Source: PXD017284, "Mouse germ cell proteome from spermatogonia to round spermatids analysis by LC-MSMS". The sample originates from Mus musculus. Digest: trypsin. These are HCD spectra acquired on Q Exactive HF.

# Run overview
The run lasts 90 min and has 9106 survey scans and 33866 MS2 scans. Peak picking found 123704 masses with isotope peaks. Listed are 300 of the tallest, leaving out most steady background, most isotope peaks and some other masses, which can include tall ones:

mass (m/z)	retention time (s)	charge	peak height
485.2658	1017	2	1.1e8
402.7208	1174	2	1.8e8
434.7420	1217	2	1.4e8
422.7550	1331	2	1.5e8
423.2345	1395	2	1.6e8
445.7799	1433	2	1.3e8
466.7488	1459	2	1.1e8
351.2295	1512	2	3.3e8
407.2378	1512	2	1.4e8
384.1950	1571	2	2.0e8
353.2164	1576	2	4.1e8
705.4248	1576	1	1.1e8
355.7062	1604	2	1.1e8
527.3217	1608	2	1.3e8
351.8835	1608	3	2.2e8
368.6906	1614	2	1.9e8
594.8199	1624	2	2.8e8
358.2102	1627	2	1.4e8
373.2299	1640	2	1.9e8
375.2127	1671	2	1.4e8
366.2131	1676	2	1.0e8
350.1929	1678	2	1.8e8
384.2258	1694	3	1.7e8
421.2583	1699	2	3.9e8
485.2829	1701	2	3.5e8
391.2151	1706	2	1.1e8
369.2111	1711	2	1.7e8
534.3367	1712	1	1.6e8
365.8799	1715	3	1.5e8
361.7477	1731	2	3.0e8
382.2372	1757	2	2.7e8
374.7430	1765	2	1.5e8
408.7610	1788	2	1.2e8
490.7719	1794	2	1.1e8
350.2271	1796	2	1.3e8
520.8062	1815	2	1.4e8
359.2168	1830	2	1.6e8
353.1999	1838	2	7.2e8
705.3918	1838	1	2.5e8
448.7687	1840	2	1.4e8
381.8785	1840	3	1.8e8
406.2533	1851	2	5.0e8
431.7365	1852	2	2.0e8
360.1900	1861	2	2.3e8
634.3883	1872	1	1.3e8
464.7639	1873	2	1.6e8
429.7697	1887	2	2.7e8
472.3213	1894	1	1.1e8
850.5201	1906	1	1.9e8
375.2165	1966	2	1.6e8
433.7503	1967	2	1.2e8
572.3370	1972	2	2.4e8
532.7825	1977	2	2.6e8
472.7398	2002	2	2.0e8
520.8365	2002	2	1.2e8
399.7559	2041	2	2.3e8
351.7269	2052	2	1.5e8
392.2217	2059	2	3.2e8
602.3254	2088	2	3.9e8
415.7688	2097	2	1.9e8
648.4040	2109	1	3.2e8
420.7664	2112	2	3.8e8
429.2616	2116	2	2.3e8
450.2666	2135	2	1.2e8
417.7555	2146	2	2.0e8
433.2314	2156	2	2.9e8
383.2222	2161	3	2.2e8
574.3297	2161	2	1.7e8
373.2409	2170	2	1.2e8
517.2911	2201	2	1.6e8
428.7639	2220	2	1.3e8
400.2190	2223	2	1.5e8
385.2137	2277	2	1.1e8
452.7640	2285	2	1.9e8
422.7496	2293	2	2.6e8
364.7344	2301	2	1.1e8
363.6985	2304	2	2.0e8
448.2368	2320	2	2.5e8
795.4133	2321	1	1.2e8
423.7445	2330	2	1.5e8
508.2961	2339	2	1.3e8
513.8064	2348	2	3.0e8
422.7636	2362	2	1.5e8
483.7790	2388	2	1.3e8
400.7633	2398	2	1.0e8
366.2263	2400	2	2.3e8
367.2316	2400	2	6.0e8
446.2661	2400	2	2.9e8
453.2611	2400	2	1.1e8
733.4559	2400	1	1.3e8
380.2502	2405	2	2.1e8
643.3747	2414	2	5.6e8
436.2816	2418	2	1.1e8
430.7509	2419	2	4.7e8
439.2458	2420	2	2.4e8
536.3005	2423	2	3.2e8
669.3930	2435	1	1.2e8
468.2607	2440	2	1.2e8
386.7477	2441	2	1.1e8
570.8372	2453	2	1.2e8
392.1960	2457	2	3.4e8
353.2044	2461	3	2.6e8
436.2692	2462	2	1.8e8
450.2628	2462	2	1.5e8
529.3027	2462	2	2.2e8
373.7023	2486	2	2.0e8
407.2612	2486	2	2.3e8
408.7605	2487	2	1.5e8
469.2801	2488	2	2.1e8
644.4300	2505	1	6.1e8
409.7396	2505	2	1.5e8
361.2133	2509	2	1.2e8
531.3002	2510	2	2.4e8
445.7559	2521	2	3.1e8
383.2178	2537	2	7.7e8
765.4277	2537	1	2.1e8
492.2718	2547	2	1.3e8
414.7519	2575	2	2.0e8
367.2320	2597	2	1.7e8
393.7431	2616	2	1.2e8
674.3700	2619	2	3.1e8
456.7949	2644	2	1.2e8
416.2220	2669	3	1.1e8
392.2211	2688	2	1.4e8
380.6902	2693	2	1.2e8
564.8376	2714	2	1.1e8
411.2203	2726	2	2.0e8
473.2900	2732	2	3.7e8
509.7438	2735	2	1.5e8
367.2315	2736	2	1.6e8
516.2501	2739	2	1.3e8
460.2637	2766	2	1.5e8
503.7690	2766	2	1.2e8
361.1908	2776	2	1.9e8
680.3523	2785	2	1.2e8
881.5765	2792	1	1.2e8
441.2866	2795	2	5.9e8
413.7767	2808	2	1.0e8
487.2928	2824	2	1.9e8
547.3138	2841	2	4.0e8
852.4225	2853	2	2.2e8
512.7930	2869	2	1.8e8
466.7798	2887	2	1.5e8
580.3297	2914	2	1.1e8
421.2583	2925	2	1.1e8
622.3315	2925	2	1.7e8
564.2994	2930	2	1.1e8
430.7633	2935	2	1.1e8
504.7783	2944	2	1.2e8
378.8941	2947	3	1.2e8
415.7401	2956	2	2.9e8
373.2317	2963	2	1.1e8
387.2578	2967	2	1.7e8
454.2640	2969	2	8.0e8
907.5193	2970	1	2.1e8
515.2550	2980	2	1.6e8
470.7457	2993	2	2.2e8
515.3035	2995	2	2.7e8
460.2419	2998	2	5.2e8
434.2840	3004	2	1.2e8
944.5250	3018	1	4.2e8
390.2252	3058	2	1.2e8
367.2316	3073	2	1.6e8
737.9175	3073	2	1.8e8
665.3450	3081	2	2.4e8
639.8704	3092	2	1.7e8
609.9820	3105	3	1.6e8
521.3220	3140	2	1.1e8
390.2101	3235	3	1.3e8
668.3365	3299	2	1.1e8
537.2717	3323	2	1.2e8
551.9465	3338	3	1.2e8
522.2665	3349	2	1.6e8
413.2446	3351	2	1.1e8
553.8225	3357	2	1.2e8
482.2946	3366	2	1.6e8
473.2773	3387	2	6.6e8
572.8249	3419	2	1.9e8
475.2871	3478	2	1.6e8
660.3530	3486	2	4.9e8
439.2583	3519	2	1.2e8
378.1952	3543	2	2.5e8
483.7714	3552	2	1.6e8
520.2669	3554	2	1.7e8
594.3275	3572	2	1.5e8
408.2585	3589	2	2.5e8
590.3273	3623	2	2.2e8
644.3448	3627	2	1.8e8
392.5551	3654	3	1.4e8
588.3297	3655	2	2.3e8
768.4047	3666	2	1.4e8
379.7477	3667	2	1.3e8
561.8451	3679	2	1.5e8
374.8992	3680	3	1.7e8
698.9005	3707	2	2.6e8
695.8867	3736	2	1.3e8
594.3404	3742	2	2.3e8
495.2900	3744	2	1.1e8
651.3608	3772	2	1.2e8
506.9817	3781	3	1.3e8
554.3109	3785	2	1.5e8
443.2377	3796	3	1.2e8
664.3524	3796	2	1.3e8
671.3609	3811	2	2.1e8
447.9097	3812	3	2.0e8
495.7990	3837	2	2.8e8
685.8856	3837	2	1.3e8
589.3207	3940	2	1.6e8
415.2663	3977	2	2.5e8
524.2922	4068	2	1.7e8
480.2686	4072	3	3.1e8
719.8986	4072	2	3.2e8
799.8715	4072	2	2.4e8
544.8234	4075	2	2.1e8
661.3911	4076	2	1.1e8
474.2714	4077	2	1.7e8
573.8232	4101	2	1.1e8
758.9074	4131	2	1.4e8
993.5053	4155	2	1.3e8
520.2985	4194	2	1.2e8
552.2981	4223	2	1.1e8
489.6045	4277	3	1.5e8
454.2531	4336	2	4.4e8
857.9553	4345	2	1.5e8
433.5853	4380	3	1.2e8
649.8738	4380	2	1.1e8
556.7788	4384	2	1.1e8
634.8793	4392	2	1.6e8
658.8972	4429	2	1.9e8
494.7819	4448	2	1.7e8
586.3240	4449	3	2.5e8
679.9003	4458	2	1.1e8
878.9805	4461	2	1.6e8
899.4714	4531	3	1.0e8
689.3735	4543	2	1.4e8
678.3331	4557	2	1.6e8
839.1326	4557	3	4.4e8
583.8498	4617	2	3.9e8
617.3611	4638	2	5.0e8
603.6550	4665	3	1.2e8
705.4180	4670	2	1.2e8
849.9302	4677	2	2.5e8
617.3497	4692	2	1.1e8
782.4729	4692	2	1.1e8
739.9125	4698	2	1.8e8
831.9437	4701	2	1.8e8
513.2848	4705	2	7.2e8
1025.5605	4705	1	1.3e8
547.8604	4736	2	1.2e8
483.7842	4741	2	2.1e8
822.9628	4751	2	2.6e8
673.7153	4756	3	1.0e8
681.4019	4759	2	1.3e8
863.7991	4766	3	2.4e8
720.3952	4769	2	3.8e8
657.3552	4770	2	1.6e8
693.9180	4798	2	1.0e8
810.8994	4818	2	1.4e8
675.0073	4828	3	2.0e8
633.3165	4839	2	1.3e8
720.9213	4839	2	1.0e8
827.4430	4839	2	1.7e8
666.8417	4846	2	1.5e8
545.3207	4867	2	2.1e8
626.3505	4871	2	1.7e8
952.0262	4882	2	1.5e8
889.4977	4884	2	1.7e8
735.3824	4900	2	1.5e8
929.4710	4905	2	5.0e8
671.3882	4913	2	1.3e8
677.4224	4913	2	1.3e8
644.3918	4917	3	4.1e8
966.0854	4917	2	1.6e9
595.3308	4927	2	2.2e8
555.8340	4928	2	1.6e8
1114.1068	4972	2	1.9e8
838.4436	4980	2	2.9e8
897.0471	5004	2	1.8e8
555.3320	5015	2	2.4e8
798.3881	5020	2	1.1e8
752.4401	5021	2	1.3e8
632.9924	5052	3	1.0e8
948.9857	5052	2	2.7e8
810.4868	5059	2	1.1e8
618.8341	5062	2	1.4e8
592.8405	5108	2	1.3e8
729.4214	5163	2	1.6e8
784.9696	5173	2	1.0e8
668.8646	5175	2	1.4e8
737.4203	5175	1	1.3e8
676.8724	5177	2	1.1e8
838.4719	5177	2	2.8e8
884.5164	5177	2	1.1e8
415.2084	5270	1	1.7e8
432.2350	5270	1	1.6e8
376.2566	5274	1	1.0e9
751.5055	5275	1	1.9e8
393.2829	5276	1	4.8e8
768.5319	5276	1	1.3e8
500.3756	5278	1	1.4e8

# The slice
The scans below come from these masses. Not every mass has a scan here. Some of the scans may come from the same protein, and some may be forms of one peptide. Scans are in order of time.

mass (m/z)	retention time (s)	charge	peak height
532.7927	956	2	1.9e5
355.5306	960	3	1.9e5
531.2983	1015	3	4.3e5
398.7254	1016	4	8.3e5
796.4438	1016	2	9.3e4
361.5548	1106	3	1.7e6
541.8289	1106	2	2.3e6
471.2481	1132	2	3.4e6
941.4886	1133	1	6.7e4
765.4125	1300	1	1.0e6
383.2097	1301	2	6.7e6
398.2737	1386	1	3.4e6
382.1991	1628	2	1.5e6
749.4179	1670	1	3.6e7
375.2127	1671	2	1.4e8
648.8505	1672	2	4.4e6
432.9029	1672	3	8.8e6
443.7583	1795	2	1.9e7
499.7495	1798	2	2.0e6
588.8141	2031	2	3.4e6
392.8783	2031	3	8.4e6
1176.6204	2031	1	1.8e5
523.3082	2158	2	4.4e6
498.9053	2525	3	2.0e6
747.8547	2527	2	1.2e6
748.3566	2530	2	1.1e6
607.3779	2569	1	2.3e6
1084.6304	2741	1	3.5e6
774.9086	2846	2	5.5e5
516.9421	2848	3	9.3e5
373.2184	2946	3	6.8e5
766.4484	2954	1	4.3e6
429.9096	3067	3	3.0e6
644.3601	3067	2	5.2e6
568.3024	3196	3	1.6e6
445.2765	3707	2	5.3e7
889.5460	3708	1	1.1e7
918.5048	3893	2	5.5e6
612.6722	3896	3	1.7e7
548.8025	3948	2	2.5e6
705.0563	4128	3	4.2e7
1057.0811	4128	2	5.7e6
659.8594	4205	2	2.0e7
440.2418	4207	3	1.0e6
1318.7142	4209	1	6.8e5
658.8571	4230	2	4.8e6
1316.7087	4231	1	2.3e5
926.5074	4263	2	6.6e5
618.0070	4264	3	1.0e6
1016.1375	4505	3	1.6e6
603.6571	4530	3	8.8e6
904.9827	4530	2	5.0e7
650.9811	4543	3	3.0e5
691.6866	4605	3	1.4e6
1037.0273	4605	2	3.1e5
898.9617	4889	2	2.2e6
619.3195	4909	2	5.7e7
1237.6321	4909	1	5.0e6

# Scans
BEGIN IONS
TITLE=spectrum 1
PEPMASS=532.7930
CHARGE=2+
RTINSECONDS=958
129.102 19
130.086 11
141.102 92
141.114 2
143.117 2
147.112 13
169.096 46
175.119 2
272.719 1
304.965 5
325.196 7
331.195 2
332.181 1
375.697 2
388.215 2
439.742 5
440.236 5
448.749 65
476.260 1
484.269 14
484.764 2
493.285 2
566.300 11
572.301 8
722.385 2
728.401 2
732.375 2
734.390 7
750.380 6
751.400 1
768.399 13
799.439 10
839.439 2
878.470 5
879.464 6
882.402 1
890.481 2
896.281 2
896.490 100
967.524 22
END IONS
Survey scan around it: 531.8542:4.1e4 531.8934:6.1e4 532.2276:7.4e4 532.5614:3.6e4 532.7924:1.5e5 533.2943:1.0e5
Ranking:
- PAPARPSGPSK [99%]
Ions assigned: [(129.102, "y1-18"), (130.086, "y1-17"), (141.102, "a2"), (147.112, "y1"), (169.096, "b2"), (325.196, "internal PAR"), (331.195, "y3"), (388.215, "y4"), (439.742, "y9-18^2+"), (440.236, "y9-17^2+"), (448.749, "y9^2+"), (476.260, "b5-17"), (484.269, "y10^2+"), (493.285, "b5"), (566.300, "internal PARPSG"), (572.301, "y6"), (728.401, "y7"), (734.390, "b8"), (799.439, "y8"), (879.464, "y9-17"), (896.490, "y9"), (967.524, "y10")]

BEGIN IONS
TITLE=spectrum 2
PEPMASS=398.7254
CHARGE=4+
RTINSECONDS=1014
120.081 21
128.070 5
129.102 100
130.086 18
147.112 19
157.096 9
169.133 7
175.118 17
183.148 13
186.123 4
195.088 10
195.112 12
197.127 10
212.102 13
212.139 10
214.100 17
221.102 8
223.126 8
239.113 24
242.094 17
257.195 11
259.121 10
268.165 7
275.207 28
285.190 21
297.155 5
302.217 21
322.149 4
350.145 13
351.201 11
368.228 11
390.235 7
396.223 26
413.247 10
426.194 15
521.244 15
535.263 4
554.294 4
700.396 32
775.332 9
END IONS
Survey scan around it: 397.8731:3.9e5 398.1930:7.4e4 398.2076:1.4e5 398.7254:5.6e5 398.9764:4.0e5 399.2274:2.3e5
Ranking:
- KGVQLQTHPNVDKK [99%]
Ions assigned: [(129.102, "y1-18"), (130.086, "y1-17"), (147.112, "y1"), (186.123, "b2"), (257.195, "a3"), (268.165, "b3-17"), (275.207, "y2"), (285.190, "b3"), (390.235, "y3"), (396.223, "b4-17"), (413.247, "b4"), (426.194, "internal PNVD"), (554.294, "internal PNVDK"), (700.396, "y6")]

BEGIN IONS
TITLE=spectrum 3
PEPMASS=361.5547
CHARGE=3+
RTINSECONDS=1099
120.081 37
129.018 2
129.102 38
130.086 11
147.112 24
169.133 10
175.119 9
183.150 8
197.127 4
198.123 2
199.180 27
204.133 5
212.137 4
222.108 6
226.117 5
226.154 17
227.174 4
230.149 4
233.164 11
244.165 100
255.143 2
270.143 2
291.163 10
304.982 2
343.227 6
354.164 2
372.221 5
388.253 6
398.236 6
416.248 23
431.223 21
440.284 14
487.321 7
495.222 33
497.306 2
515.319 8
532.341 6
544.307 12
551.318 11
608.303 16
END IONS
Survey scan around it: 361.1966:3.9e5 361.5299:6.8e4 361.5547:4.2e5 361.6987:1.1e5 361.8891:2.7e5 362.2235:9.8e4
Ranking:
- KTSVVQPVPK [99%]
Ions assigned: [(129.102, "y1-18"), (130.086, "y1-17"), (147.112, "y1"), (169.133, "internal PV-28"), (197.127, "internal PV"), (198.123, "internal QP-28"), (212.137, "b2-18"), (226.117, "internal QP"), (226.154, "y2-18"), (230.149, "b2"), (244.165, "y2"), (388.253, "a4"), (398.236, "b4-18"), (416.248, "b4"), (440.284, "y4"), (487.321, "a5"), (497.306, "b5-18"), (515.319, "b5"), (551.318, "y5-17")]

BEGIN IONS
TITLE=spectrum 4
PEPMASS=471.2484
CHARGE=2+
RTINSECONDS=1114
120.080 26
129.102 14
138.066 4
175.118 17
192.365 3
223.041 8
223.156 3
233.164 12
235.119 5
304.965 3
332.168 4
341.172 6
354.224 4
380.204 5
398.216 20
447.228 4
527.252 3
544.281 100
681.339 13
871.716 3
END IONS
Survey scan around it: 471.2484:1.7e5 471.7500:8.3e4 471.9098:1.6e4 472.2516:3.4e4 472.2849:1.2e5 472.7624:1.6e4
Ranking:
- FLHPGSQR [99%]
Ions assigned: [(120.080, "immonium F"), (175.118, "y1"), (233.164, "a2"), (235.119, "internal HP"), (332.168, "y6-18^2+"), (341.172, "y6^2+"), (380.204, "b3-18"), (398.216, "b3"), (447.228, "y4"), (527.252, "y5-17"), (544.281, "y5"), (681.339, "y6")]

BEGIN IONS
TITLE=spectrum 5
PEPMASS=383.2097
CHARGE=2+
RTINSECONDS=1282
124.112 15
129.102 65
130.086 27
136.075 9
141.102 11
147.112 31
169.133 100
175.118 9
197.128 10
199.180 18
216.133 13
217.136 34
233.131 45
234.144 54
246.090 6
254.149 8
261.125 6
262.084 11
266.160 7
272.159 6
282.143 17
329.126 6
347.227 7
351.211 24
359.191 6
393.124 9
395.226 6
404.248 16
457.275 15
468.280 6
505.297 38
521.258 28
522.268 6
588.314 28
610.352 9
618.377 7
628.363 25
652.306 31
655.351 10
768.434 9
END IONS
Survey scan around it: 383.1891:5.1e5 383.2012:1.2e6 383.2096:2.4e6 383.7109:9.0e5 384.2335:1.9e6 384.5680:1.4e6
Ranking:
- M(ox)ITGLSK [99%]
Ions assigned: [(129.102, "y1-18"), (130.086, "y1-17"), (147.112, "y1"), (197.128, "b2-64"), (216.133, "y2-18"), (233.131, "a2"), (234.144, "y2"), (254.149, "internal ITG-18"), (261.125, "b2"), (272.159, "internal ITG"), (347.227, "y3"), (351.211, "precursor-64^2+"), (359.191, "internal TGLS"), (404.248, "y4"), (468.280, "b5-64"), (505.297, "y5"), (618.377, "y6")]

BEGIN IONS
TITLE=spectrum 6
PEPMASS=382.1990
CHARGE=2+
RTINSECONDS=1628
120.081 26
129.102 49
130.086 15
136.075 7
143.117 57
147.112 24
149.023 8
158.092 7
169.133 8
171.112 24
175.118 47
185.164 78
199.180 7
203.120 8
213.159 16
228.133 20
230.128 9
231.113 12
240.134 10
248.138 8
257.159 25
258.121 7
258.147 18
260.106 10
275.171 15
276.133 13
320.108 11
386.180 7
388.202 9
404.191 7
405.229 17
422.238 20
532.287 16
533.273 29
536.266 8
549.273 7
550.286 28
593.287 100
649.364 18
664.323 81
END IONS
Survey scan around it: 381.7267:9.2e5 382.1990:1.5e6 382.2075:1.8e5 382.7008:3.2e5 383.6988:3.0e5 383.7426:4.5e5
Ranking:
- VAGMMVR [99%]
Ions assigned: [(143.117, "a2"), (158.092, "y1-17"), (171.112, "b2"), (175.118, "y1"), (203.120, "internal MV-28"), (228.133, "b3"), (231.113, "internal MV"), (257.159, "y2-17"), (260.106, "internal AGM"), (320.108, "internal GMM"), (388.202, "y3-17"), (405.229, "y3"), (536.266, "y4"), (593.287, "y5"), (664.323, "y6")]

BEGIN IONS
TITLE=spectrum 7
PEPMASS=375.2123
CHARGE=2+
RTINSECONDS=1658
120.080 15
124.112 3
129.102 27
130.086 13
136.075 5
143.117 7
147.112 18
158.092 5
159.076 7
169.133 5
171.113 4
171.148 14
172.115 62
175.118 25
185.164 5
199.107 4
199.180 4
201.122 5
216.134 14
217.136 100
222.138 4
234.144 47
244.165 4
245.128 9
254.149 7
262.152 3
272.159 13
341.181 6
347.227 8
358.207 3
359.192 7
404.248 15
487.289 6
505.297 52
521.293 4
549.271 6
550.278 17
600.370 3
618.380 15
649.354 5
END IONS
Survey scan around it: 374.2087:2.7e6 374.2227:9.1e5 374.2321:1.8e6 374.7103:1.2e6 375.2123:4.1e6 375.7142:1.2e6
Relative to scan 5, the neutral mass is about 15.99 Da lighter. The peaks in common include scan 5's y1, y2, y3, y4, y5 and y6. Moved by the same mass: scan 5's b2 to 245.128.
Ranking:
- MITGLSK [99%]
Ions assigned: [(129.102, "y1-18"), (130.086, "y1-17"), (143.117, "internal GL-28"), (147.112, "y1"), (159.076, "internal TG"), (171.113, "internal GL"), (201.122, "internal LS"), (216.134, "y2-18"), (217.136, "a2"), (234.144, "y2"), (245.128, "b2"), (254.149, "internal ITG-18"), (272.159, "internal ITG"), (347.227, "y3"), (359.192, "internal TGLS"), (404.248, "y4"), (487.289, "y5-18"), (505.297, "y5"), (600.370, "y6-18"), (618.380, "y6")]

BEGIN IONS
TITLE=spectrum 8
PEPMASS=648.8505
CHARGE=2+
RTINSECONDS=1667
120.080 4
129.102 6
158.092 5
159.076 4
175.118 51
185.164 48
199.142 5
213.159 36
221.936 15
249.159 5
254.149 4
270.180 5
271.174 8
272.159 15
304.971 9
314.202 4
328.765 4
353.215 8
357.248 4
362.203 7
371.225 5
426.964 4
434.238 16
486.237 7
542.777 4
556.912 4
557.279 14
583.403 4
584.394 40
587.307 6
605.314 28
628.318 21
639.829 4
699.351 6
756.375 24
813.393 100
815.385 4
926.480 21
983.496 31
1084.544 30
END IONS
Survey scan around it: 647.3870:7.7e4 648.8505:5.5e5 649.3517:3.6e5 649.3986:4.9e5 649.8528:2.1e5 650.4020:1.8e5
Ranking:
- VLTGLGGAAASSHR [99%]
Ions assigned: [(158.092, "y1-17"), (159.076, "internal TG"), (175.118, "y1"), (185.164, "a2"), (213.159, "b2"), (254.149, "internal LTG-18"), (272.159, "internal LTG"), (314.202, "b3"), (353.215, "b4-18"), (371.225, "b4"), (486.237, "y4"), (542.777, "y12^2+"), (557.279, "y5"), (628.318, "y6"), (699.351, "y7"), (756.375, "y8"), (813.393, "y9"), (926.480, "y10"), (983.496, "y11"), (1084.544, "y12")]

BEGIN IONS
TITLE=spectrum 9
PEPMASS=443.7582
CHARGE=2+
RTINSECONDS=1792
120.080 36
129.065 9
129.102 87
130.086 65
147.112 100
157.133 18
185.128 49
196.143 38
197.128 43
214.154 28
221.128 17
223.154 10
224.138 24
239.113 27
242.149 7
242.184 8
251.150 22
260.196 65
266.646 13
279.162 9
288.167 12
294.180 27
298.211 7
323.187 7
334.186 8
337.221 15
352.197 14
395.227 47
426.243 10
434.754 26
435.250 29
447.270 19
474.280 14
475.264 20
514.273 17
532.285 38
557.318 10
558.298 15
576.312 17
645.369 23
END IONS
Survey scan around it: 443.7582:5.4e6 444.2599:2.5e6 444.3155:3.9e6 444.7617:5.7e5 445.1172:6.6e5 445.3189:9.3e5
Ranking:
- QLLHTFK [99%]
Ions assigned: [(120.080, "immonium F"), (129.102, "y1-18"), (130.086, "y1-17"), (147.112, "y1"), (214.154, "a2"), (223.154, "internal LH-28"), (224.138, "b2-18"), (239.113, "internal HT"), (242.149, "b2"), (251.150, "internal LH"), (266.646, "y4^2+"), (288.167, "b5-18^2+"), (294.180, "y2"), (323.187, "y5^2+"), (334.186, "internal LHT-18"), (337.221, "b3-18"), (352.197, "internal LHT"), (395.227, "y3"), (434.754, "precursor-18^2+"), (435.250, "precursor-17^2+"), (474.280, "b4-18"), (475.264, "b4-17"), (514.273, "y4-18"), (532.285, "y4"), (576.312, "b5-17"), (645.369, "y5")]

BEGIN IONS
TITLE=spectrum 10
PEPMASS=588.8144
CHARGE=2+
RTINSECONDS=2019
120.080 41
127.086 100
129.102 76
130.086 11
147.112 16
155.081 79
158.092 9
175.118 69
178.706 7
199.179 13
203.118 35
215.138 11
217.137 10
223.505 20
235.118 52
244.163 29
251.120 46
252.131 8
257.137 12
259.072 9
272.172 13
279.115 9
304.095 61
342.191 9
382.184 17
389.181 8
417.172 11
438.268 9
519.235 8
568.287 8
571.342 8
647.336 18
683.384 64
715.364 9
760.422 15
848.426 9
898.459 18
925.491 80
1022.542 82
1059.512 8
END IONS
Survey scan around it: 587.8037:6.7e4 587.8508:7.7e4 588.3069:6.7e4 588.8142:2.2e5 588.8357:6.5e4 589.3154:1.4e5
Ranking:
- GPPPLFQQHR [95%]
Ions assigned: [(120.080, "immonium F"), (127.086, "a2"), (155.081, "b2"), (158.092, "y1-17"), (175.118, "y1"), (252.131, "b3"), (568.287, "y4"), (715.364, "y5"), (848.426, "b8-17"), (925.491, "y7"), (1022.542, "y8")]

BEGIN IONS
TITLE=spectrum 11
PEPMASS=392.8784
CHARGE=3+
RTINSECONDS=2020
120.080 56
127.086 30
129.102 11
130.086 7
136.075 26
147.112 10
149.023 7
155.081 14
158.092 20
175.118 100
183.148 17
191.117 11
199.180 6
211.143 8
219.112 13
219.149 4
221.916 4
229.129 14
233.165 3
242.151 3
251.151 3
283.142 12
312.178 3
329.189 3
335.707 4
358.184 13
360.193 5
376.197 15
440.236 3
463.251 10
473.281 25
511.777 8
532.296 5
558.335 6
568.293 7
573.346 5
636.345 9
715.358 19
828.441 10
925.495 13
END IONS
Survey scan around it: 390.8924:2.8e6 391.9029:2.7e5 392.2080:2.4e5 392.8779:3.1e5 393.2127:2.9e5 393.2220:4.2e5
The same neutral mass as scan 10, at another charge and at about the same time. Shared peaks include scan 10's b2, y1, y4, y5 and y7.
Ranking:
- GPPPLFQQHR [99%]
Ions assigned: [(120.080, "immonium F"), (127.086, "a2"), (155.081, "b2"), (158.092, "y1-17"), (175.118, "y1"), (183.148, "internal PL-28"), (211.143, "internal PL"), (312.178, "y2"), (358.184, "y5^2+"), (440.236, "y3"), (463.251, "y7^2+"), (511.777, "y8^2+"), (568.293, "y4"), (715.358, "y5"), (828.441, "y6"), (925.495, "y7")]

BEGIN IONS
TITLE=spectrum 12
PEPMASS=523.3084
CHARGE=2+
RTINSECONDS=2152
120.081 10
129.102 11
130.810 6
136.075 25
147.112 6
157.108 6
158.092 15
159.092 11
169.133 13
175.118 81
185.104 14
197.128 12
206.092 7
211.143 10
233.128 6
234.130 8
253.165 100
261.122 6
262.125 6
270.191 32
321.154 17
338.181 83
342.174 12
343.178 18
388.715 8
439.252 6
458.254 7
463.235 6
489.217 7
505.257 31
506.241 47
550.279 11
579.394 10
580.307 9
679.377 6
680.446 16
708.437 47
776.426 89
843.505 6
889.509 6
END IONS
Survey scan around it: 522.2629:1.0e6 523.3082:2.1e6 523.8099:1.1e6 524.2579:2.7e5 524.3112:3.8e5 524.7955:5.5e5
Ranking:
- IRPVLEYR [99%]
Ions assigned: [(136.075, "immonium Y"), (157.108, "y1-18"), (158.092, "y1-17"), (169.133, "internal PV-28"), (175.118, "y1"), (197.128, "internal PV"), (253.165, "b2-17"), (270.191, "b2"), (321.154, "y2-17"), (338.181, "y2"), (388.715, "y6^2+"), (439.252, "internal PVLE"), (458.254, "y7-17^2+"), (579.394, "b5"), (580.307, "y4"), (679.377, "y5"), (680.446, "a6"), (708.437, "b6"), (776.426, "y6")]

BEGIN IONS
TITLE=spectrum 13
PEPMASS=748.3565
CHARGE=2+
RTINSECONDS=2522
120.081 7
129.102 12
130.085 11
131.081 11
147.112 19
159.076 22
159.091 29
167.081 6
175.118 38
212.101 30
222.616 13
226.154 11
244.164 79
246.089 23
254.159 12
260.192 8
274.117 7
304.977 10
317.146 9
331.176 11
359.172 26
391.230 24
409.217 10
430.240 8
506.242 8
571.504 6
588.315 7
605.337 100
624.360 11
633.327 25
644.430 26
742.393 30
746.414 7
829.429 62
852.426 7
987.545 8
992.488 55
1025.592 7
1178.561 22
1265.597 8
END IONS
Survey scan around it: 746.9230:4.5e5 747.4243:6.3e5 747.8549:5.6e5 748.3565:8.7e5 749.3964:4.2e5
Ranking:
- ASASWYSHPVYAR picked at isotope +1 [99%]
Ions assigned: [(131.081, "a2"), (159.076, "b2"), (159.091, "immonium W"), (175.118, "y1"), (212.101, "b3-18"), (274.117, "internal SW"), (317.146, "b4"), (409.217, "y3"), (588.315, "y5-17"), (605.337, "y5"), (742.393, "y6"), (829.429, "y7"), (992.488, "y8"), (1178.561, "y9"), (1265.597, "y10")]

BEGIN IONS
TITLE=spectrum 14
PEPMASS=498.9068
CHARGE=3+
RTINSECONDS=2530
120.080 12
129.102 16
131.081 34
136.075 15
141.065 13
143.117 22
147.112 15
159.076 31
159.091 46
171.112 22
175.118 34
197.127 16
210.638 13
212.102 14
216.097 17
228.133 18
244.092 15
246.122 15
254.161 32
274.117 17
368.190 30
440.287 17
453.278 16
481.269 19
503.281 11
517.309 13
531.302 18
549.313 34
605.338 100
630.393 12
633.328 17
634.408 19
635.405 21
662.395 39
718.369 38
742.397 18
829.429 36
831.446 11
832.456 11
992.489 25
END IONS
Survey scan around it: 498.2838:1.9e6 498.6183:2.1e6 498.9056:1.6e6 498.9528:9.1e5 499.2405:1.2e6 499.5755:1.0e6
Ranking:
- ASASWYSHPVYAR [99%]
Ions assigned: [(131.081, "a2"), (136.075, "immonium Y"), (141.065, "b2-18"), (159.076, "b2"), (159.091, "immonium W"), (175.118, "y1"), (212.102, "b3-18"), (605.338, "y5"), (742.397, "y6"), (829.429, "y7"), (992.489, "y8")]

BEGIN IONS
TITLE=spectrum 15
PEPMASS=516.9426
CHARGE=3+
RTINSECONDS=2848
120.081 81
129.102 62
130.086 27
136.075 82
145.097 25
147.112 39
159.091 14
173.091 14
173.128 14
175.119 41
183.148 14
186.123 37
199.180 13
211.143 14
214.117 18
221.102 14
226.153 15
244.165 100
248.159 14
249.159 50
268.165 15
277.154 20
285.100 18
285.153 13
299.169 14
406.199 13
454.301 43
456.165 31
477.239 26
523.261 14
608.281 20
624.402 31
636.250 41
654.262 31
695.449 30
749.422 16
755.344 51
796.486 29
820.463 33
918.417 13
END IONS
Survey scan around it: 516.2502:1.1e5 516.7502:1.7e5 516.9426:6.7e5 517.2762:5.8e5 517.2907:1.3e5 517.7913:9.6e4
Ranking:
- M(ox)HGGGPTVTAGLPLPK [99%]
Ions assigned: [(129.102, "y1-18"), (130.086, "y1-17"), (147.112, "y1"), (221.102, "b2-64"), (226.153, "y2-18"), (244.165, "y2"), (268.165, "internal GLP"), (285.100, "b2"), (454.301, "y4"), (456.165, "b5"), (624.402, "y6"), (636.250, "b7-18"), (654.262, "b7"), (695.449, "y7"), (796.486, "y8")]
Probable co-eluting peptide: NVALLAYNR, charge 2, m/z 517.29; its peaks: y1 175.119, b2 214.117, b3 285.153, y4 523.261, y6 749.422, y7 820.463

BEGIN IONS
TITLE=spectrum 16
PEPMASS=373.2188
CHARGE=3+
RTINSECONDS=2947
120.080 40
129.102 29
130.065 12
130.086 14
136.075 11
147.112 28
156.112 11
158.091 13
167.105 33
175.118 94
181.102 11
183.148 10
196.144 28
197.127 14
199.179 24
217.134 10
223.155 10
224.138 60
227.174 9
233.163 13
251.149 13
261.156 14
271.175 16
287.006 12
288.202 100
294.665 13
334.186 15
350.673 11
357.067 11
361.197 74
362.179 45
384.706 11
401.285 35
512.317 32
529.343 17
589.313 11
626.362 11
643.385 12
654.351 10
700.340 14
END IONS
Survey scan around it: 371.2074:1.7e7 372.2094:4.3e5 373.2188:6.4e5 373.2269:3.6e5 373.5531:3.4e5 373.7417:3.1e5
Ranking:
- (pyro)-QLHLNQLIR [99%]
Ions assigned: [(158.091, "y1-17"), (175.118, "y1"), (197.127, "a2"), (199.179, "internal LI-28"), (223.155, "internal LH-28"), (227.174, "internal LI"), (251.149, "internal LH"), (271.175, "y2-17"), (288.202, "y2"), (334.186, "a3"), (350.673, "b6-17^2+"), (362.179, "b3"), (401.285, "y3"), (512.317, "y4-17"), (529.343, "y4"), (626.362, "y5-17"), (643.385, "y5"), (700.340, "b6-17")]

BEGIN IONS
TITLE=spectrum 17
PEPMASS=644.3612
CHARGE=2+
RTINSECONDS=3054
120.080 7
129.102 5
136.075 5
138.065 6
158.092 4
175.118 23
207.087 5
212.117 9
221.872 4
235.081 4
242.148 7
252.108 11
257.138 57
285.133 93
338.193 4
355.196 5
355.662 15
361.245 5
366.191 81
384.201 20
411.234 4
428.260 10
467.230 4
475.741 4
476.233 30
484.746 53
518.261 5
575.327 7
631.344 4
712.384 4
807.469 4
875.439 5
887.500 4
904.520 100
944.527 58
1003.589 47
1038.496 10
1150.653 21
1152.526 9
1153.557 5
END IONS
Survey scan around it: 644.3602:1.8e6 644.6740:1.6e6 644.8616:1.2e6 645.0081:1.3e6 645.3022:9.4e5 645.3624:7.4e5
Ranking:
- HFVPTGVYIVR [99%]
Ions assigned: [(120.080, "immonium F"), (136.075, "immonium Y"), (158.092, "y1-17"), (175.118, "y1"), (257.138, "a2"), (285.133, "b2"), (355.196, "internal VPTG"), (366.191, "b3-18"), (384.201, "b3"), (518.261, "internal PTGVY"), (631.344, "internal PTGVYI"), (807.469, "y7"), (887.500, "y8-17"), (904.520, "y8"), (1003.589, "y9"), (1150.653, "y10")]

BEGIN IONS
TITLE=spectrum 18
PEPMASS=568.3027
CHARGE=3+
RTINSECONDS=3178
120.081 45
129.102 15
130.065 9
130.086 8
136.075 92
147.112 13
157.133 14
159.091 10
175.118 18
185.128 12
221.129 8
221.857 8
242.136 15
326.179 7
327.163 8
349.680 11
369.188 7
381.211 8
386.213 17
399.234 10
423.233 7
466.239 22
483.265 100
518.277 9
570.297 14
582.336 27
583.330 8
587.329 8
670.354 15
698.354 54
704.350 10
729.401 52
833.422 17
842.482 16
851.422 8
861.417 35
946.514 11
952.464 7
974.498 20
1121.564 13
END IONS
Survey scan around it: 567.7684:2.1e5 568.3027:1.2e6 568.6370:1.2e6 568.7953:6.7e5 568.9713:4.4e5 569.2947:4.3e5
Ranking:
- RLEGNQYLFVPPNR [99%]
Ions assigned: [(120.081, "immonium F"), (136.075, "immonium Y"), (175.118, "y1"), (242.136, "y4^2+"), (349.680, "b6^2+"), (369.188, "y3-17"), (386.213, "y3"), (399.234, "b3"), (466.239, "y4-17"), (483.265, "y4"), (570.297, "b5"), (582.336, "y5"), (698.354, "b6"), (729.401, "y6"), (833.422, "a7"), (842.482, "y7"), (861.417, "b7"), (974.498, "b8"), (1121.564, "b9")]

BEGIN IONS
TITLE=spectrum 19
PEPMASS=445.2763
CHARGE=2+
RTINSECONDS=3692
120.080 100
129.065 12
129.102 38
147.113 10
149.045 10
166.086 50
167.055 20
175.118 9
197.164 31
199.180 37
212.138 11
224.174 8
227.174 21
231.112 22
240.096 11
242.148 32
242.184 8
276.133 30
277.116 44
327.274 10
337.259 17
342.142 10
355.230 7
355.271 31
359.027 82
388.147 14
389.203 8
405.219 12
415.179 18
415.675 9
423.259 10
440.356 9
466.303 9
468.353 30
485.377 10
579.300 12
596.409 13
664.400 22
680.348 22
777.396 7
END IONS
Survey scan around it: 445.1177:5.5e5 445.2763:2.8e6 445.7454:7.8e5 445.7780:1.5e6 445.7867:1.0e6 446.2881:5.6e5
Ranking:
- KLILQQF [99%]
Ions assigned: [(120.080, "immonium F"), (166.086, "y1"), (224.174, "b2-18"), (242.184, "b2"), (276.133, "y2-18"), (277.116, "y2-17"), (327.274, "a3"), (337.259, "b3-18"), (355.230, "internal ILQ"), (355.271, "b3"), (440.356, "a4"), (468.353, "b4"), (596.409, "b5")]

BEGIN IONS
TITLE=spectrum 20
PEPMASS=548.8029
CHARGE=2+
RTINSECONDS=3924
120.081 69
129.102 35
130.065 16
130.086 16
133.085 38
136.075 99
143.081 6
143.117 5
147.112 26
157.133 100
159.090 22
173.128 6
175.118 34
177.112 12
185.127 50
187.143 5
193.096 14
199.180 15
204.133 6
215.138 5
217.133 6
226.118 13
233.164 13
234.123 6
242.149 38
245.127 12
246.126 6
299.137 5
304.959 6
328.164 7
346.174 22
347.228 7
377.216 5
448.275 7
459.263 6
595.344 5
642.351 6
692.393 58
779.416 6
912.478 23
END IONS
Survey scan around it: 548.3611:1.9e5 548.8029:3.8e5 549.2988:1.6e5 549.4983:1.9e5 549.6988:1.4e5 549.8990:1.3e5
Ranking:
- ALGYPFTLSK [99%]
Ions assigned: [(120.081, "immonium F"), (129.102, "y1-18"), (130.086, "y1-17"), (136.075, "immonium Y"), (147.112, "y1"), (157.133, "a2"), (185.127, "b2"), (187.143, "internal TL-28"), (215.138, "internal TL"), (217.133, "internal PF-28"), (242.149, "b3"), (245.127, "internal PF"), (328.164, "internal PFT-18"), (346.174, "internal PFT"), (347.228, "y3"), (448.275, "y4"), (595.344, "y5"), (692.393, "y6"), (912.478, "y8")]

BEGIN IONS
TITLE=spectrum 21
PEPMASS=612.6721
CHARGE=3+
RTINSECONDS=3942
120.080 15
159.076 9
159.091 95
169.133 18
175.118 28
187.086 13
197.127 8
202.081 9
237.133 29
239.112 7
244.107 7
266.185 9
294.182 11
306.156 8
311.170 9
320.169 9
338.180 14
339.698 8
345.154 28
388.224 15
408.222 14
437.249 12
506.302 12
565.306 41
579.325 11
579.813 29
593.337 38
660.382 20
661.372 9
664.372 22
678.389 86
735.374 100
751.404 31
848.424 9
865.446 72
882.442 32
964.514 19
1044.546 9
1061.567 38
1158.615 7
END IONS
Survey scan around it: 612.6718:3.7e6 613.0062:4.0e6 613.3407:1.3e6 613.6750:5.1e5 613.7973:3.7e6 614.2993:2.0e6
Ranking:
- VHTVQLPPVNSASFALR [99%]
Ions assigned: [(120.080, "immonium F"), (159.076, "internal SA"), (169.133, "internal PV-28"), (175.118, "y1"), (197.127, "internal PV"), (202.081, "internal NS"), (237.133, "b2"), (239.112, "internal HT"), (294.182, "internal PPV"), (311.170, "internal PVN"), (320.169, "b3-18"), (338.180, "b3"), (339.698, "b6^2+"), (388.224, "b7^2+"), (408.222, "internal PPVN"), (437.249, "b4"), (506.302, "y4"), (565.306, "b5"), (579.813, "y11^2+"), (593.337, "y5"), (660.382, "b6-18"), (664.372, "y6"), (678.389, "b6"), (751.404, "y7"), (848.424, "y8-17"), (865.446, "y8"), (964.514, "y9"), (1044.546, "y10-17"), (1061.567, "y10"), (1158.615, "y11")]

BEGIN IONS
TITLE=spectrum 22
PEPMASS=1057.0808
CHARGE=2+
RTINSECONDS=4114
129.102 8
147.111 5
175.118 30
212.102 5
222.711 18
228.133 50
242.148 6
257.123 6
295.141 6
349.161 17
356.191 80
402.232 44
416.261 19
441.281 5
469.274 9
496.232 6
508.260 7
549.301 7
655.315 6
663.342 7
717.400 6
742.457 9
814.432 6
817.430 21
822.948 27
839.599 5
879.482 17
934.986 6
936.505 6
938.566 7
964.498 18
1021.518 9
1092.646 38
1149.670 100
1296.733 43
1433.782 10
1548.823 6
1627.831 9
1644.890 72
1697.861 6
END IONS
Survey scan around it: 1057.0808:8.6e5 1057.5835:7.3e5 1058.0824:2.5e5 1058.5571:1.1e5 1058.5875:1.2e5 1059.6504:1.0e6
Ranking:
- VQQLPNHFGPGPVNVILQR [99%]
Ions assigned: [(175.118, "y1"), (212.102, "internal PN"), (228.133, "b2"), (242.148, "internal QL"), (257.123, "internal QQ"), (349.161, "internal PNH"), (356.191, "b3"), (416.261, "y3"), (441.281, "a4"), (469.274, "b4"), (549.301, "b5-17"), (663.342, "b6-17"), (717.400, "y13^2+"), (742.457, "y6"), (814.432, "y15-17^2+"), (817.430, "b7"), (822.948, "y15^2+"), (879.482, "y16^2+"), (936.505, "a8"), (938.566, "y8"), (964.498, "b8"), (1021.518, "b9"), (1092.646, "y10"), (1149.670, "y11"), (1296.733, "y12"), (1433.782, "y13"), (1644.890, "y15")]

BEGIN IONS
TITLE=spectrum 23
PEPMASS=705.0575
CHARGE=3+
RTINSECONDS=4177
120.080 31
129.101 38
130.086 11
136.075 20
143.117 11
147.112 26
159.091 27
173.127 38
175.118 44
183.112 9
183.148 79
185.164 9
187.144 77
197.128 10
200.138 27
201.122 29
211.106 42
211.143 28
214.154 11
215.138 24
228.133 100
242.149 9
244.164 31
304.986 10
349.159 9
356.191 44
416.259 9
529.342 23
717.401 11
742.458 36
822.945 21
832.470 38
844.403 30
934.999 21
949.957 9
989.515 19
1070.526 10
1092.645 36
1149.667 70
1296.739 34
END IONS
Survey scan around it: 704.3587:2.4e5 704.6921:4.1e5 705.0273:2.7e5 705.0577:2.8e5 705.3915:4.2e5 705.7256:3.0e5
The same neutral mass as scan 22, at another charge. The peaks in common include scan 22's y1, y3, y6, y10, y11, y12, y13^2+ and y15^2+.
Ranking:
- VQQLPNHFGPGPVNVILQR [99%]
Ions assigned: [(120.080, "immonium F"), (175.118, "y1"), (183.148, "internal LP-28"), (197.128, "internal PV"), (200.138, "a2"), (211.106, "b2-17"), (211.143, "internal LP"), (214.154, "internal QL-28"), (228.133, "b2"), (242.149, "internal QL"), (349.159, "internal PNH"), (356.191, "b3"), (416.259, "y3"), (529.342, "y4"), (717.401, "y13^2+"), (742.458, "y6"), (822.945, "y15^2+"), (934.999, "y17-17^2+"), (1092.645, "y10"), (1149.667, "y11"), (1296.739, "y12")]

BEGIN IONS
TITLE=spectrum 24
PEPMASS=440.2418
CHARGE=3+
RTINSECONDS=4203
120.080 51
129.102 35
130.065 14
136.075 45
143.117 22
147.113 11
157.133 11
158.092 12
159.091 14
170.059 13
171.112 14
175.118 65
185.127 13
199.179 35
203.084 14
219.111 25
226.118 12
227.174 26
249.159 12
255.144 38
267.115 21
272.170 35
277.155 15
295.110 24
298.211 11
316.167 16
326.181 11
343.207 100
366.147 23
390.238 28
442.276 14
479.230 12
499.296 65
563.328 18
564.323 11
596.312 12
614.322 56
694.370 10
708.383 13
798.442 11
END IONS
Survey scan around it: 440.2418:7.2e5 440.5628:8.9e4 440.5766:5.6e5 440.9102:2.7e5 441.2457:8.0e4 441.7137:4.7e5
Ranking:
- LLYMAIDGVAPR [99%]
Ions assigned: [(136.075, "immonium Y"), (143.117, "internal VA-28"), (157.133, "internal AI-28"), (158.092, "y1-17"), (171.112, "internal VA"), (175.118, "y1"), (185.127, "internal AI"), (199.179, "a2"), (203.084, "internal MA"), (227.174, "b2"), (249.159, "internal LY-28"), (255.144, "y2-17"), (267.115, "internal YM-28"), (272.170, "y2"), (277.155, "internal LY"), (295.110, "internal YM"), (316.167, "internal MAI"), (326.181, "y3-17"), (343.207, "y3"), (366.147, "internal YMA"), (390.238, "b3"), (442.276, "y4"), (479.230, "internal LYMA"), (499.296, "y5"), (596.312, "y6-18"), (614.322, "y6"), (798.442, "y8")]

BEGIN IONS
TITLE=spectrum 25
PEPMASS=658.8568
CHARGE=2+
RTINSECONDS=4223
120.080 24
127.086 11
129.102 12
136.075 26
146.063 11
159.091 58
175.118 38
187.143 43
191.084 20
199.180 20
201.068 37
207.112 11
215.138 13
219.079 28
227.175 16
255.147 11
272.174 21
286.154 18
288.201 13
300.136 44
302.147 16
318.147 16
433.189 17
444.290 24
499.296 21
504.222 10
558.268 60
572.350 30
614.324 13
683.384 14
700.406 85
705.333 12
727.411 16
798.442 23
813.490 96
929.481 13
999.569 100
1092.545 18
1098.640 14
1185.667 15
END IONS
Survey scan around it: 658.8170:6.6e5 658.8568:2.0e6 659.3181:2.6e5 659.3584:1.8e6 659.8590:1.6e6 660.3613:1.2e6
Ranking:
- MSVWLQQGVLR [99%]
Ions assigned: [(159.091, "immonium W"), (175.118, "y1"), (191.084, "a2"), (201.068, "b2-18"), (219.079, "b2"), (286.154, "internal VW"), (288.201, "y2"), (300.136, "b3-18"), (318.147, "b3"), (444.290, "y4"), (504.222, "b4"), (572.350, "y5"), (683.384, "y6-17"), (700.406, "y6"), (813.490, "y7"), (999.569, "y8"), (1098.640, "y9"), (1185.667, "y10")]

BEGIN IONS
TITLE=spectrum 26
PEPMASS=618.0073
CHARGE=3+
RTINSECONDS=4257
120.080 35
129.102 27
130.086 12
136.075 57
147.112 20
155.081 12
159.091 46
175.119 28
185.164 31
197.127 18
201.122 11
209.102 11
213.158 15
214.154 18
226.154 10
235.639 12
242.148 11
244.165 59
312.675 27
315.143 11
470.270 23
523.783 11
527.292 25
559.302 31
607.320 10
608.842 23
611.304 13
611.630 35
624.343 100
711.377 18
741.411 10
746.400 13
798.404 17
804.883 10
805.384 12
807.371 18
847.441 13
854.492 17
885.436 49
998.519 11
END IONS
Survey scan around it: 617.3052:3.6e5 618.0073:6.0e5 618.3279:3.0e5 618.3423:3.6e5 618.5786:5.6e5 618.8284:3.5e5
Ranking:
- LVEQLTGLISSSPGPPTR [99%]
Ions assigned: [(155.081, "internal PG"), (175.119, "y1"), (185.164, "a2"), (201.122, "internal IS"), (213.158, "b2"), (214.154, "internal QL-28"), (235.639, "y4^2+"), (242.148, "internal QL"), (312.675, "y6^2+"), (527.292, "y5"), (607.320, "y6-17"), (624.343, "y6"), (711.377, "y7"), (741.411, "b7"), (798.404, "y8"), (854.492, "b8"), (885.436, "y9"), (998.519, "y10")]

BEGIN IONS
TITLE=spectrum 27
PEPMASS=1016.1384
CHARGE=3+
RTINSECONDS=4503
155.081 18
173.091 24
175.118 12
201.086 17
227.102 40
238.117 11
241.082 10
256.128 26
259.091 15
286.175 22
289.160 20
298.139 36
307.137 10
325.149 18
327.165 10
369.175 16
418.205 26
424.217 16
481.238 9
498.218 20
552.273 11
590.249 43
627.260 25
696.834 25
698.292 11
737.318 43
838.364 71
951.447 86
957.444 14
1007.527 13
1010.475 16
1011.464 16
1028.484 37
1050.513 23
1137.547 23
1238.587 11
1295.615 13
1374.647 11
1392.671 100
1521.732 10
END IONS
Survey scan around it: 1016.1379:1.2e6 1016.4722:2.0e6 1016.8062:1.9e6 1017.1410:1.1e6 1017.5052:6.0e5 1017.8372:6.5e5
Ranking:
- TALLGNEEEAPEAAEEPGTSVLTFGDENR [99%]
Ions assigned: [(155.081, "b2-18"), (173.091, "b2"), (175.118, "y1"), (201.086, "internal EA"), (227.102, "internal PE"), (238.117, "internal PGT-18"), (241.082, "internal EE-18"), (256.128, "internal PGT"), (259.091, "internal EE"), (286.175, "b3"), (289.160, "y2"), (298.139, "internal EAP"), (369.175, "internal APEA"), (418.205, "y3"), (498.218, "internal PEAAE"), (590.249, "y5"), (627.260, "internal PEAAEE"), (696.834, "y13^2+"), (737.318, "y6"), (838.364, "y7"), (951.447, "y8"), (957.444, "b9"), (1011.464, "b10-17"), (1028.484, "b10"), (1050.513, "y9"), (1137.547, "y10"), (1238.587, "y11"), (1295.615, "y12"), (1374.647, "y13-18"), (1392.671, "y13")]

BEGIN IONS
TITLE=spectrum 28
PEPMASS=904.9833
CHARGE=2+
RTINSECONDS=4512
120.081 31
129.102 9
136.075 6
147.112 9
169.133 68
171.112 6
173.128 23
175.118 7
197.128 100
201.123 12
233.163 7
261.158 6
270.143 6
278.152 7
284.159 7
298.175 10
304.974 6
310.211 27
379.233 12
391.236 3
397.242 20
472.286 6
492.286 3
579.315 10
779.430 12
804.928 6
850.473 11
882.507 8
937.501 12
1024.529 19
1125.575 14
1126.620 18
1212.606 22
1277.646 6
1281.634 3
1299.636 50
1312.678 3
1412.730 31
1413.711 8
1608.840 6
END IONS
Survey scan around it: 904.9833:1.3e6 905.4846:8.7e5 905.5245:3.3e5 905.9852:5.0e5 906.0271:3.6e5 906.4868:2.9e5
Ranking:
- SIPVISSTSSASLSTLMK [99%]
Ions assigned: [(129.102, "y1-18"), (147.112, "y1"), (169.133, "internal PV-28"), (173.128, "a2"), (197.128, "internal PV"), (201.123, "b2"), (278.152, "y2"), (298.175, "b3"), (310.211, "internal IPV"), (379.233, "b4-18"), (391.236, "y3"), (397.242, "b4"), (492.286, "y4"), (579.315, "y5"), (779.430, "y7"), (804.928, "y16^2+"), (850.473, "y8"), (937.501, "y9"), (1024.529, "y10"), (1125.575, "y11"), (1212.606, "y12"), (1281.634, "y13-18"), (1299.636, "y13"), (1412.730, "y14"), (1608.840, "y16")]

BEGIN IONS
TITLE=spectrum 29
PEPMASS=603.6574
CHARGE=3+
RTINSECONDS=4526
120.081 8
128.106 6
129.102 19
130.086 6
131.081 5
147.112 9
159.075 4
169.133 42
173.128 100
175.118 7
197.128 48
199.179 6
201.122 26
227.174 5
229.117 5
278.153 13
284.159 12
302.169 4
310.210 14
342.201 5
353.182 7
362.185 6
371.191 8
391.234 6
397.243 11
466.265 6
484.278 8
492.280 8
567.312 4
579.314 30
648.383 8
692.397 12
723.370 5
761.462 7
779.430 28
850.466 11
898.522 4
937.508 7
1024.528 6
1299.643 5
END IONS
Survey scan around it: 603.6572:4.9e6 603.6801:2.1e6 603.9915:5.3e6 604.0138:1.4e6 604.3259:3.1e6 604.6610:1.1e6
The same neutral mass as scan 28, in a different charge state and at about the same time. Shared peaks include that scan's y3, y4, y5, y7, y8, y9, y10 and y13.
Ranking:
- SIPVISSTSSASLSTLMK [99%]
Ions assigned: [(129.102, "y1-18"), (130.086, "y1-17"), (131.081, "internal SA-28"), (147.112, "y1"), (159.075, "internal SA"), (169.133, "internal PV-28"), (173.128, "a2"), (197.128, "internal PV"), (201.122, "b2"), (278.153, "y2"), (284.159, "internal LST-18"), (302.169, "internal LST"), (310.210, "internal IPV"), (391.234, "y3"), (397.243, "b4"), (484.278, "internal PVISS"), (492.280, "y4"), (579.314, "y5"), (692.397, "y6"), (779.430, "y7"), (850.466, "y8"), (937.508, "y9"), (1024.528, "y10"), (1299.643, "y13")]

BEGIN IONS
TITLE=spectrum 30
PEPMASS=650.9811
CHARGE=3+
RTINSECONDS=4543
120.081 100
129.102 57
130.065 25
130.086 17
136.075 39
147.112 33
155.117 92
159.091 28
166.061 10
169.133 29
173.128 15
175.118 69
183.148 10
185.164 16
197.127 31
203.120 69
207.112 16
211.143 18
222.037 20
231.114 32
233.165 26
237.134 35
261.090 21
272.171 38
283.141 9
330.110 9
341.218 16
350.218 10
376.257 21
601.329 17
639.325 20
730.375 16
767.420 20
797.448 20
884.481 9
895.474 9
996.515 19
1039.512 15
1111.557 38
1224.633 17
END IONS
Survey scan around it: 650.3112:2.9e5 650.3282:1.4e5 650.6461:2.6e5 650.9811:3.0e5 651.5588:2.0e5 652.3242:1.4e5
Ranking:
- VMMESFIDTQKFSVMR picked at isotope +2 [99%]
Ions assigned: [(120.081, "immonium F"), (175.118, "y1"), (203.120, "y3^2+"), (231.114, "b2"), (639.325, "y5"), (767.420, "y6"), (895.474, "y7"), (996.515, "y8"), (1111.557, "y9"), (1224.633, "y10")]

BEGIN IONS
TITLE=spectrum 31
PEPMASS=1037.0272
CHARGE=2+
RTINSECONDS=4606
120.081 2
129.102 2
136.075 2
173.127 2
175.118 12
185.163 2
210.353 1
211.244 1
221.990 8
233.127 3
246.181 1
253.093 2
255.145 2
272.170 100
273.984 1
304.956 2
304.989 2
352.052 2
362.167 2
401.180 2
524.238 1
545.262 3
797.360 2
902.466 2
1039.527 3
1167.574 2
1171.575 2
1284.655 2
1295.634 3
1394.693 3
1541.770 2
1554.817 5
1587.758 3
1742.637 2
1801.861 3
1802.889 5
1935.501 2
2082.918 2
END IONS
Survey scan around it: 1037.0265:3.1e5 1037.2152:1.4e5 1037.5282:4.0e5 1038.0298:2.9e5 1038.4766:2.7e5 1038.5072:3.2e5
Ranking:
- IGPYTFVQQHLMIGTDPR [99%]
Ions assigned: [(120.081, "immonium F"), (136.075, "immonium Y"), (175.118, "y1"), (255.145, "y2-17"), (272.170, "y2"), (362.167, "internal PYT"), (545.262, "y5"), (902.466, "y8"), (1039.527, "y9"), (1167.574, "y10"), (1171.575, "b10"), (1284.655, "b11"), (1295.634, "y11"), (1394.693, "y12"), (1541.770, "y13"), (1801.861, "b16")]

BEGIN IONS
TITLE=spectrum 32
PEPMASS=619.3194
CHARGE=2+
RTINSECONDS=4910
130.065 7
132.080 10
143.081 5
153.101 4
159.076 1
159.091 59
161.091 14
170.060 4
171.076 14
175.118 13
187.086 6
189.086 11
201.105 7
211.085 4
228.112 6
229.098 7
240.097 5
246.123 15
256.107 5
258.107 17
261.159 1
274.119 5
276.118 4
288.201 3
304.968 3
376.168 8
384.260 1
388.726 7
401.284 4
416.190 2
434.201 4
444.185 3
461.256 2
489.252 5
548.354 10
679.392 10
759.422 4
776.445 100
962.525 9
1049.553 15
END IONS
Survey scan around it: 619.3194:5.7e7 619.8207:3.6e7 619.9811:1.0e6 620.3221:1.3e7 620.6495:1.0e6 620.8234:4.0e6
Ranking:
- TSSWPMFLLR [99%]
Ions assigned: [(159.091, "immonium W"), (161.091, "a2"), (171.076, "b2-18"), (175.118, "y1"), (189.086, "b2"), (201.105, "internal PM-28"), (229.098, "internal PM"), (246.123, "internal SW-28"), (256.107, "internal SW-18"), (258.107, "b3-18"), (261.159, "internal FL"), (274.119, "internal SW"), (276.118, "b3"), (288.201, "y2"), (376.168, "internal PMF"), (384.260, "y3-17"), (388.726, "y6^2+"), (401.284, "y3"), (444.185, "b4-18"), (489.252, "internal PMFL"), (548.354, "y4"), (679.392, "y5"), (759.422, "y6-17"), (776.445, "y6"), (962.525, "y7"), (1049.553, "y8")]

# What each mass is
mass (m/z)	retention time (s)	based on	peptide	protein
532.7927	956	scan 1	PAPARPSGPSK	Arcn1
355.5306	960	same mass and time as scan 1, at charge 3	PAPARPSGPSK	Arcn1
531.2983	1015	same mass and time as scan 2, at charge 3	KGVQLQTHPNVDKK	Arcn1
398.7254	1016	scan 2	KGVQLQTHPNVDKK	Arcn1
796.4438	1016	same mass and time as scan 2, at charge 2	KGVQLQTHPNVDKK	Arcn1
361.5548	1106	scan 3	KTSVVQPVPK	Scml2
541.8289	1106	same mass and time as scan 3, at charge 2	KTSVVQPVPK	Scml2
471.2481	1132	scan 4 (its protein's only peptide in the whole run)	FLHPGSQR	Gsta2 (rests on one peptide)
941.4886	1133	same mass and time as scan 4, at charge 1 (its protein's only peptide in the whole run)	FLHPGSQR	Gsta2 (rests on one peptide)
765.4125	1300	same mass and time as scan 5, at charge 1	M(ox)ITGLSK	Mcm2
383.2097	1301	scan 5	M(ox)ITGLSK	Mcm2
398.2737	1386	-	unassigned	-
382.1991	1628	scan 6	VAGMMVR	Dicer1
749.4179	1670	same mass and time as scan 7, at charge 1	MITGLSK	Mcm2
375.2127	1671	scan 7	MITGLSK	Mcm2
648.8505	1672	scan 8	VLTGLGGAAASSHR	Heatr5b
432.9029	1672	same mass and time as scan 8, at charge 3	VLTGLGGAAASSHR	Heatr5b
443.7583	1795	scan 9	QLLHTFK	Fsd1
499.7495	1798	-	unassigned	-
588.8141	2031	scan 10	GPPPLFQQHR	Xrn2
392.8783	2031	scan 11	GPPPLFQQHR	Xrn2
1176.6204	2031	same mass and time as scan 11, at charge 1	GPPPLFQQHR	Xrn2
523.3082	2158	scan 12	IRPVLEYR	Cmtr1
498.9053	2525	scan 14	ASASWYSHPVYAR	Gemin8
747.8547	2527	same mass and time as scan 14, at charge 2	ASASWYSHPVYAR	Gemin8
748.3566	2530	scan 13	ASASWYSHPVYAR picked at isotope +1	Gemin8
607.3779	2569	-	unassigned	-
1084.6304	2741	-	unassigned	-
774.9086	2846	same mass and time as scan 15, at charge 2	M(ox)HGGGPTVTAGLPLPK	Mthfd1
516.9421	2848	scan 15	M(ox)HGGGPTVTAGLPLPK	Mthfd1
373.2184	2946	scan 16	(pyro)-QLHLNQLIR	Mcm2
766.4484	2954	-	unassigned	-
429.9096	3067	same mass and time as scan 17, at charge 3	HFVPTGVYIVR	Cmtr1
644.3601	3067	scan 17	HFVPTGVYIVR	Cmtr1
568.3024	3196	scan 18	RLEGNQYLFVPPNR	Sirt1
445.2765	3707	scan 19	KLILQQF	Mcm2
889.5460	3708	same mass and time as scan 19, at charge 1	KLILQQF	Mcm2
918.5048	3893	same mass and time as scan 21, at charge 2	VHTVQLPPVNSASFALR	Scml2
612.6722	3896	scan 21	VHTVQLPPVNSASFALR	Scml2
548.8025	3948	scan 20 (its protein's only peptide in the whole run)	ALGYPFTLSK	Ndc80 (rests on one peptide)
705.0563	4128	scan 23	VQQLPNHFGPGPVNVILQR	Scml2
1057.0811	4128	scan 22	VQQLPNHFGPGPVNVILQR	Scml2
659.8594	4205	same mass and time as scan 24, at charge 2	LLYMAIDGVAPR	Xrn2
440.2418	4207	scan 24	LLYMAIDGVAPR	Xrn2
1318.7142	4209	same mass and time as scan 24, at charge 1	LLYMAIDGVAPR	Xrn2
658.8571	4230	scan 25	MSVWLQQGVLR	Anapc2
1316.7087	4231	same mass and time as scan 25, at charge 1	MSVWLQQGVLR	Anapc2
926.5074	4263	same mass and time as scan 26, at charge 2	LVEQLTGLISSSPGPPTR	Heatr5b
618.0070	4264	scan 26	LVEQLTGLISSSPGPPTR	Heatr5b
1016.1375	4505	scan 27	TALLGNEEEAPEAAEEPGTSVLTFGDENR	Scml2
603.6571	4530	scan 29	SIPVISSTSSASLSTLMK	Scml2
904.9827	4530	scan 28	SIPVISSTSSASLSTLMK	Scml2
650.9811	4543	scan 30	VMMESFIDTQKFSVMR picked at isotope +2	Mcm2
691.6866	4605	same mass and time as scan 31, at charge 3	IGPYTFVQQHLMIGTDPR	Sirt1
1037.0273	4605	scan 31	IGPYTFVQQHLMIGTDPR	Sirt1
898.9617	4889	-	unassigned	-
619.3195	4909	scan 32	TSSWPMFLLR	Scml2
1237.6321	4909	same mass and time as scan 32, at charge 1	TSSWPMFLLR	Scml2

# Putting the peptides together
- Scans 1 and 2: 2 peptides of Coatomer subunit delta (Arcn1, Q5XJY5). These scans cover residues 214-224 and 323-336 of its 511 residues.
- Scans 3, 21, 22, 23, 27, 28, 29 and 32: 6 peptides of Scm polycomb group protein like 2 (Scml2, B1AVB2). These scans cover residues 177-186, 300-328, 574-583, 624-641, 679-697 and 734-750 of its 827 residues.
- Scans 5, 7, 16, 19 and 30: 4 peptides of DNA replication licensing factor MCM2 (Mcm2, P97310). These scans cover residues 299-307, 463-469, 797-812 and 898-904 of its 904 residues.
- Scans 8 and 26: 2 peptides of HEAT repeat-containing protein 5B (Heatr5b, Q8C547). These scans cover residues 52-69 and 163-176 of its 2070 residues.
- Scans 10, 11 and 24: 2 peptides of 5'-3' exoribonuclease 2 (Xrn2, Q9DBR1). These scans cover residues 97-108 and 871-880 of its 951 residues.
- Scans 12 and 17: 2 peptides of Cap-specific mRNA (nucleoside-2'-O-)-methyltransferase 1 (Cmtr1, Q9DBC3). These scans cover residues 584-591 and 741-751 of its 837 residues.
- Scans 18 and 31: 2 peptides of NAD-dependent protein deacetylase sirtuin-1 (Sirt1, Q923E4). These scans cover residues 174-191 and 626-639 of its 737 residues.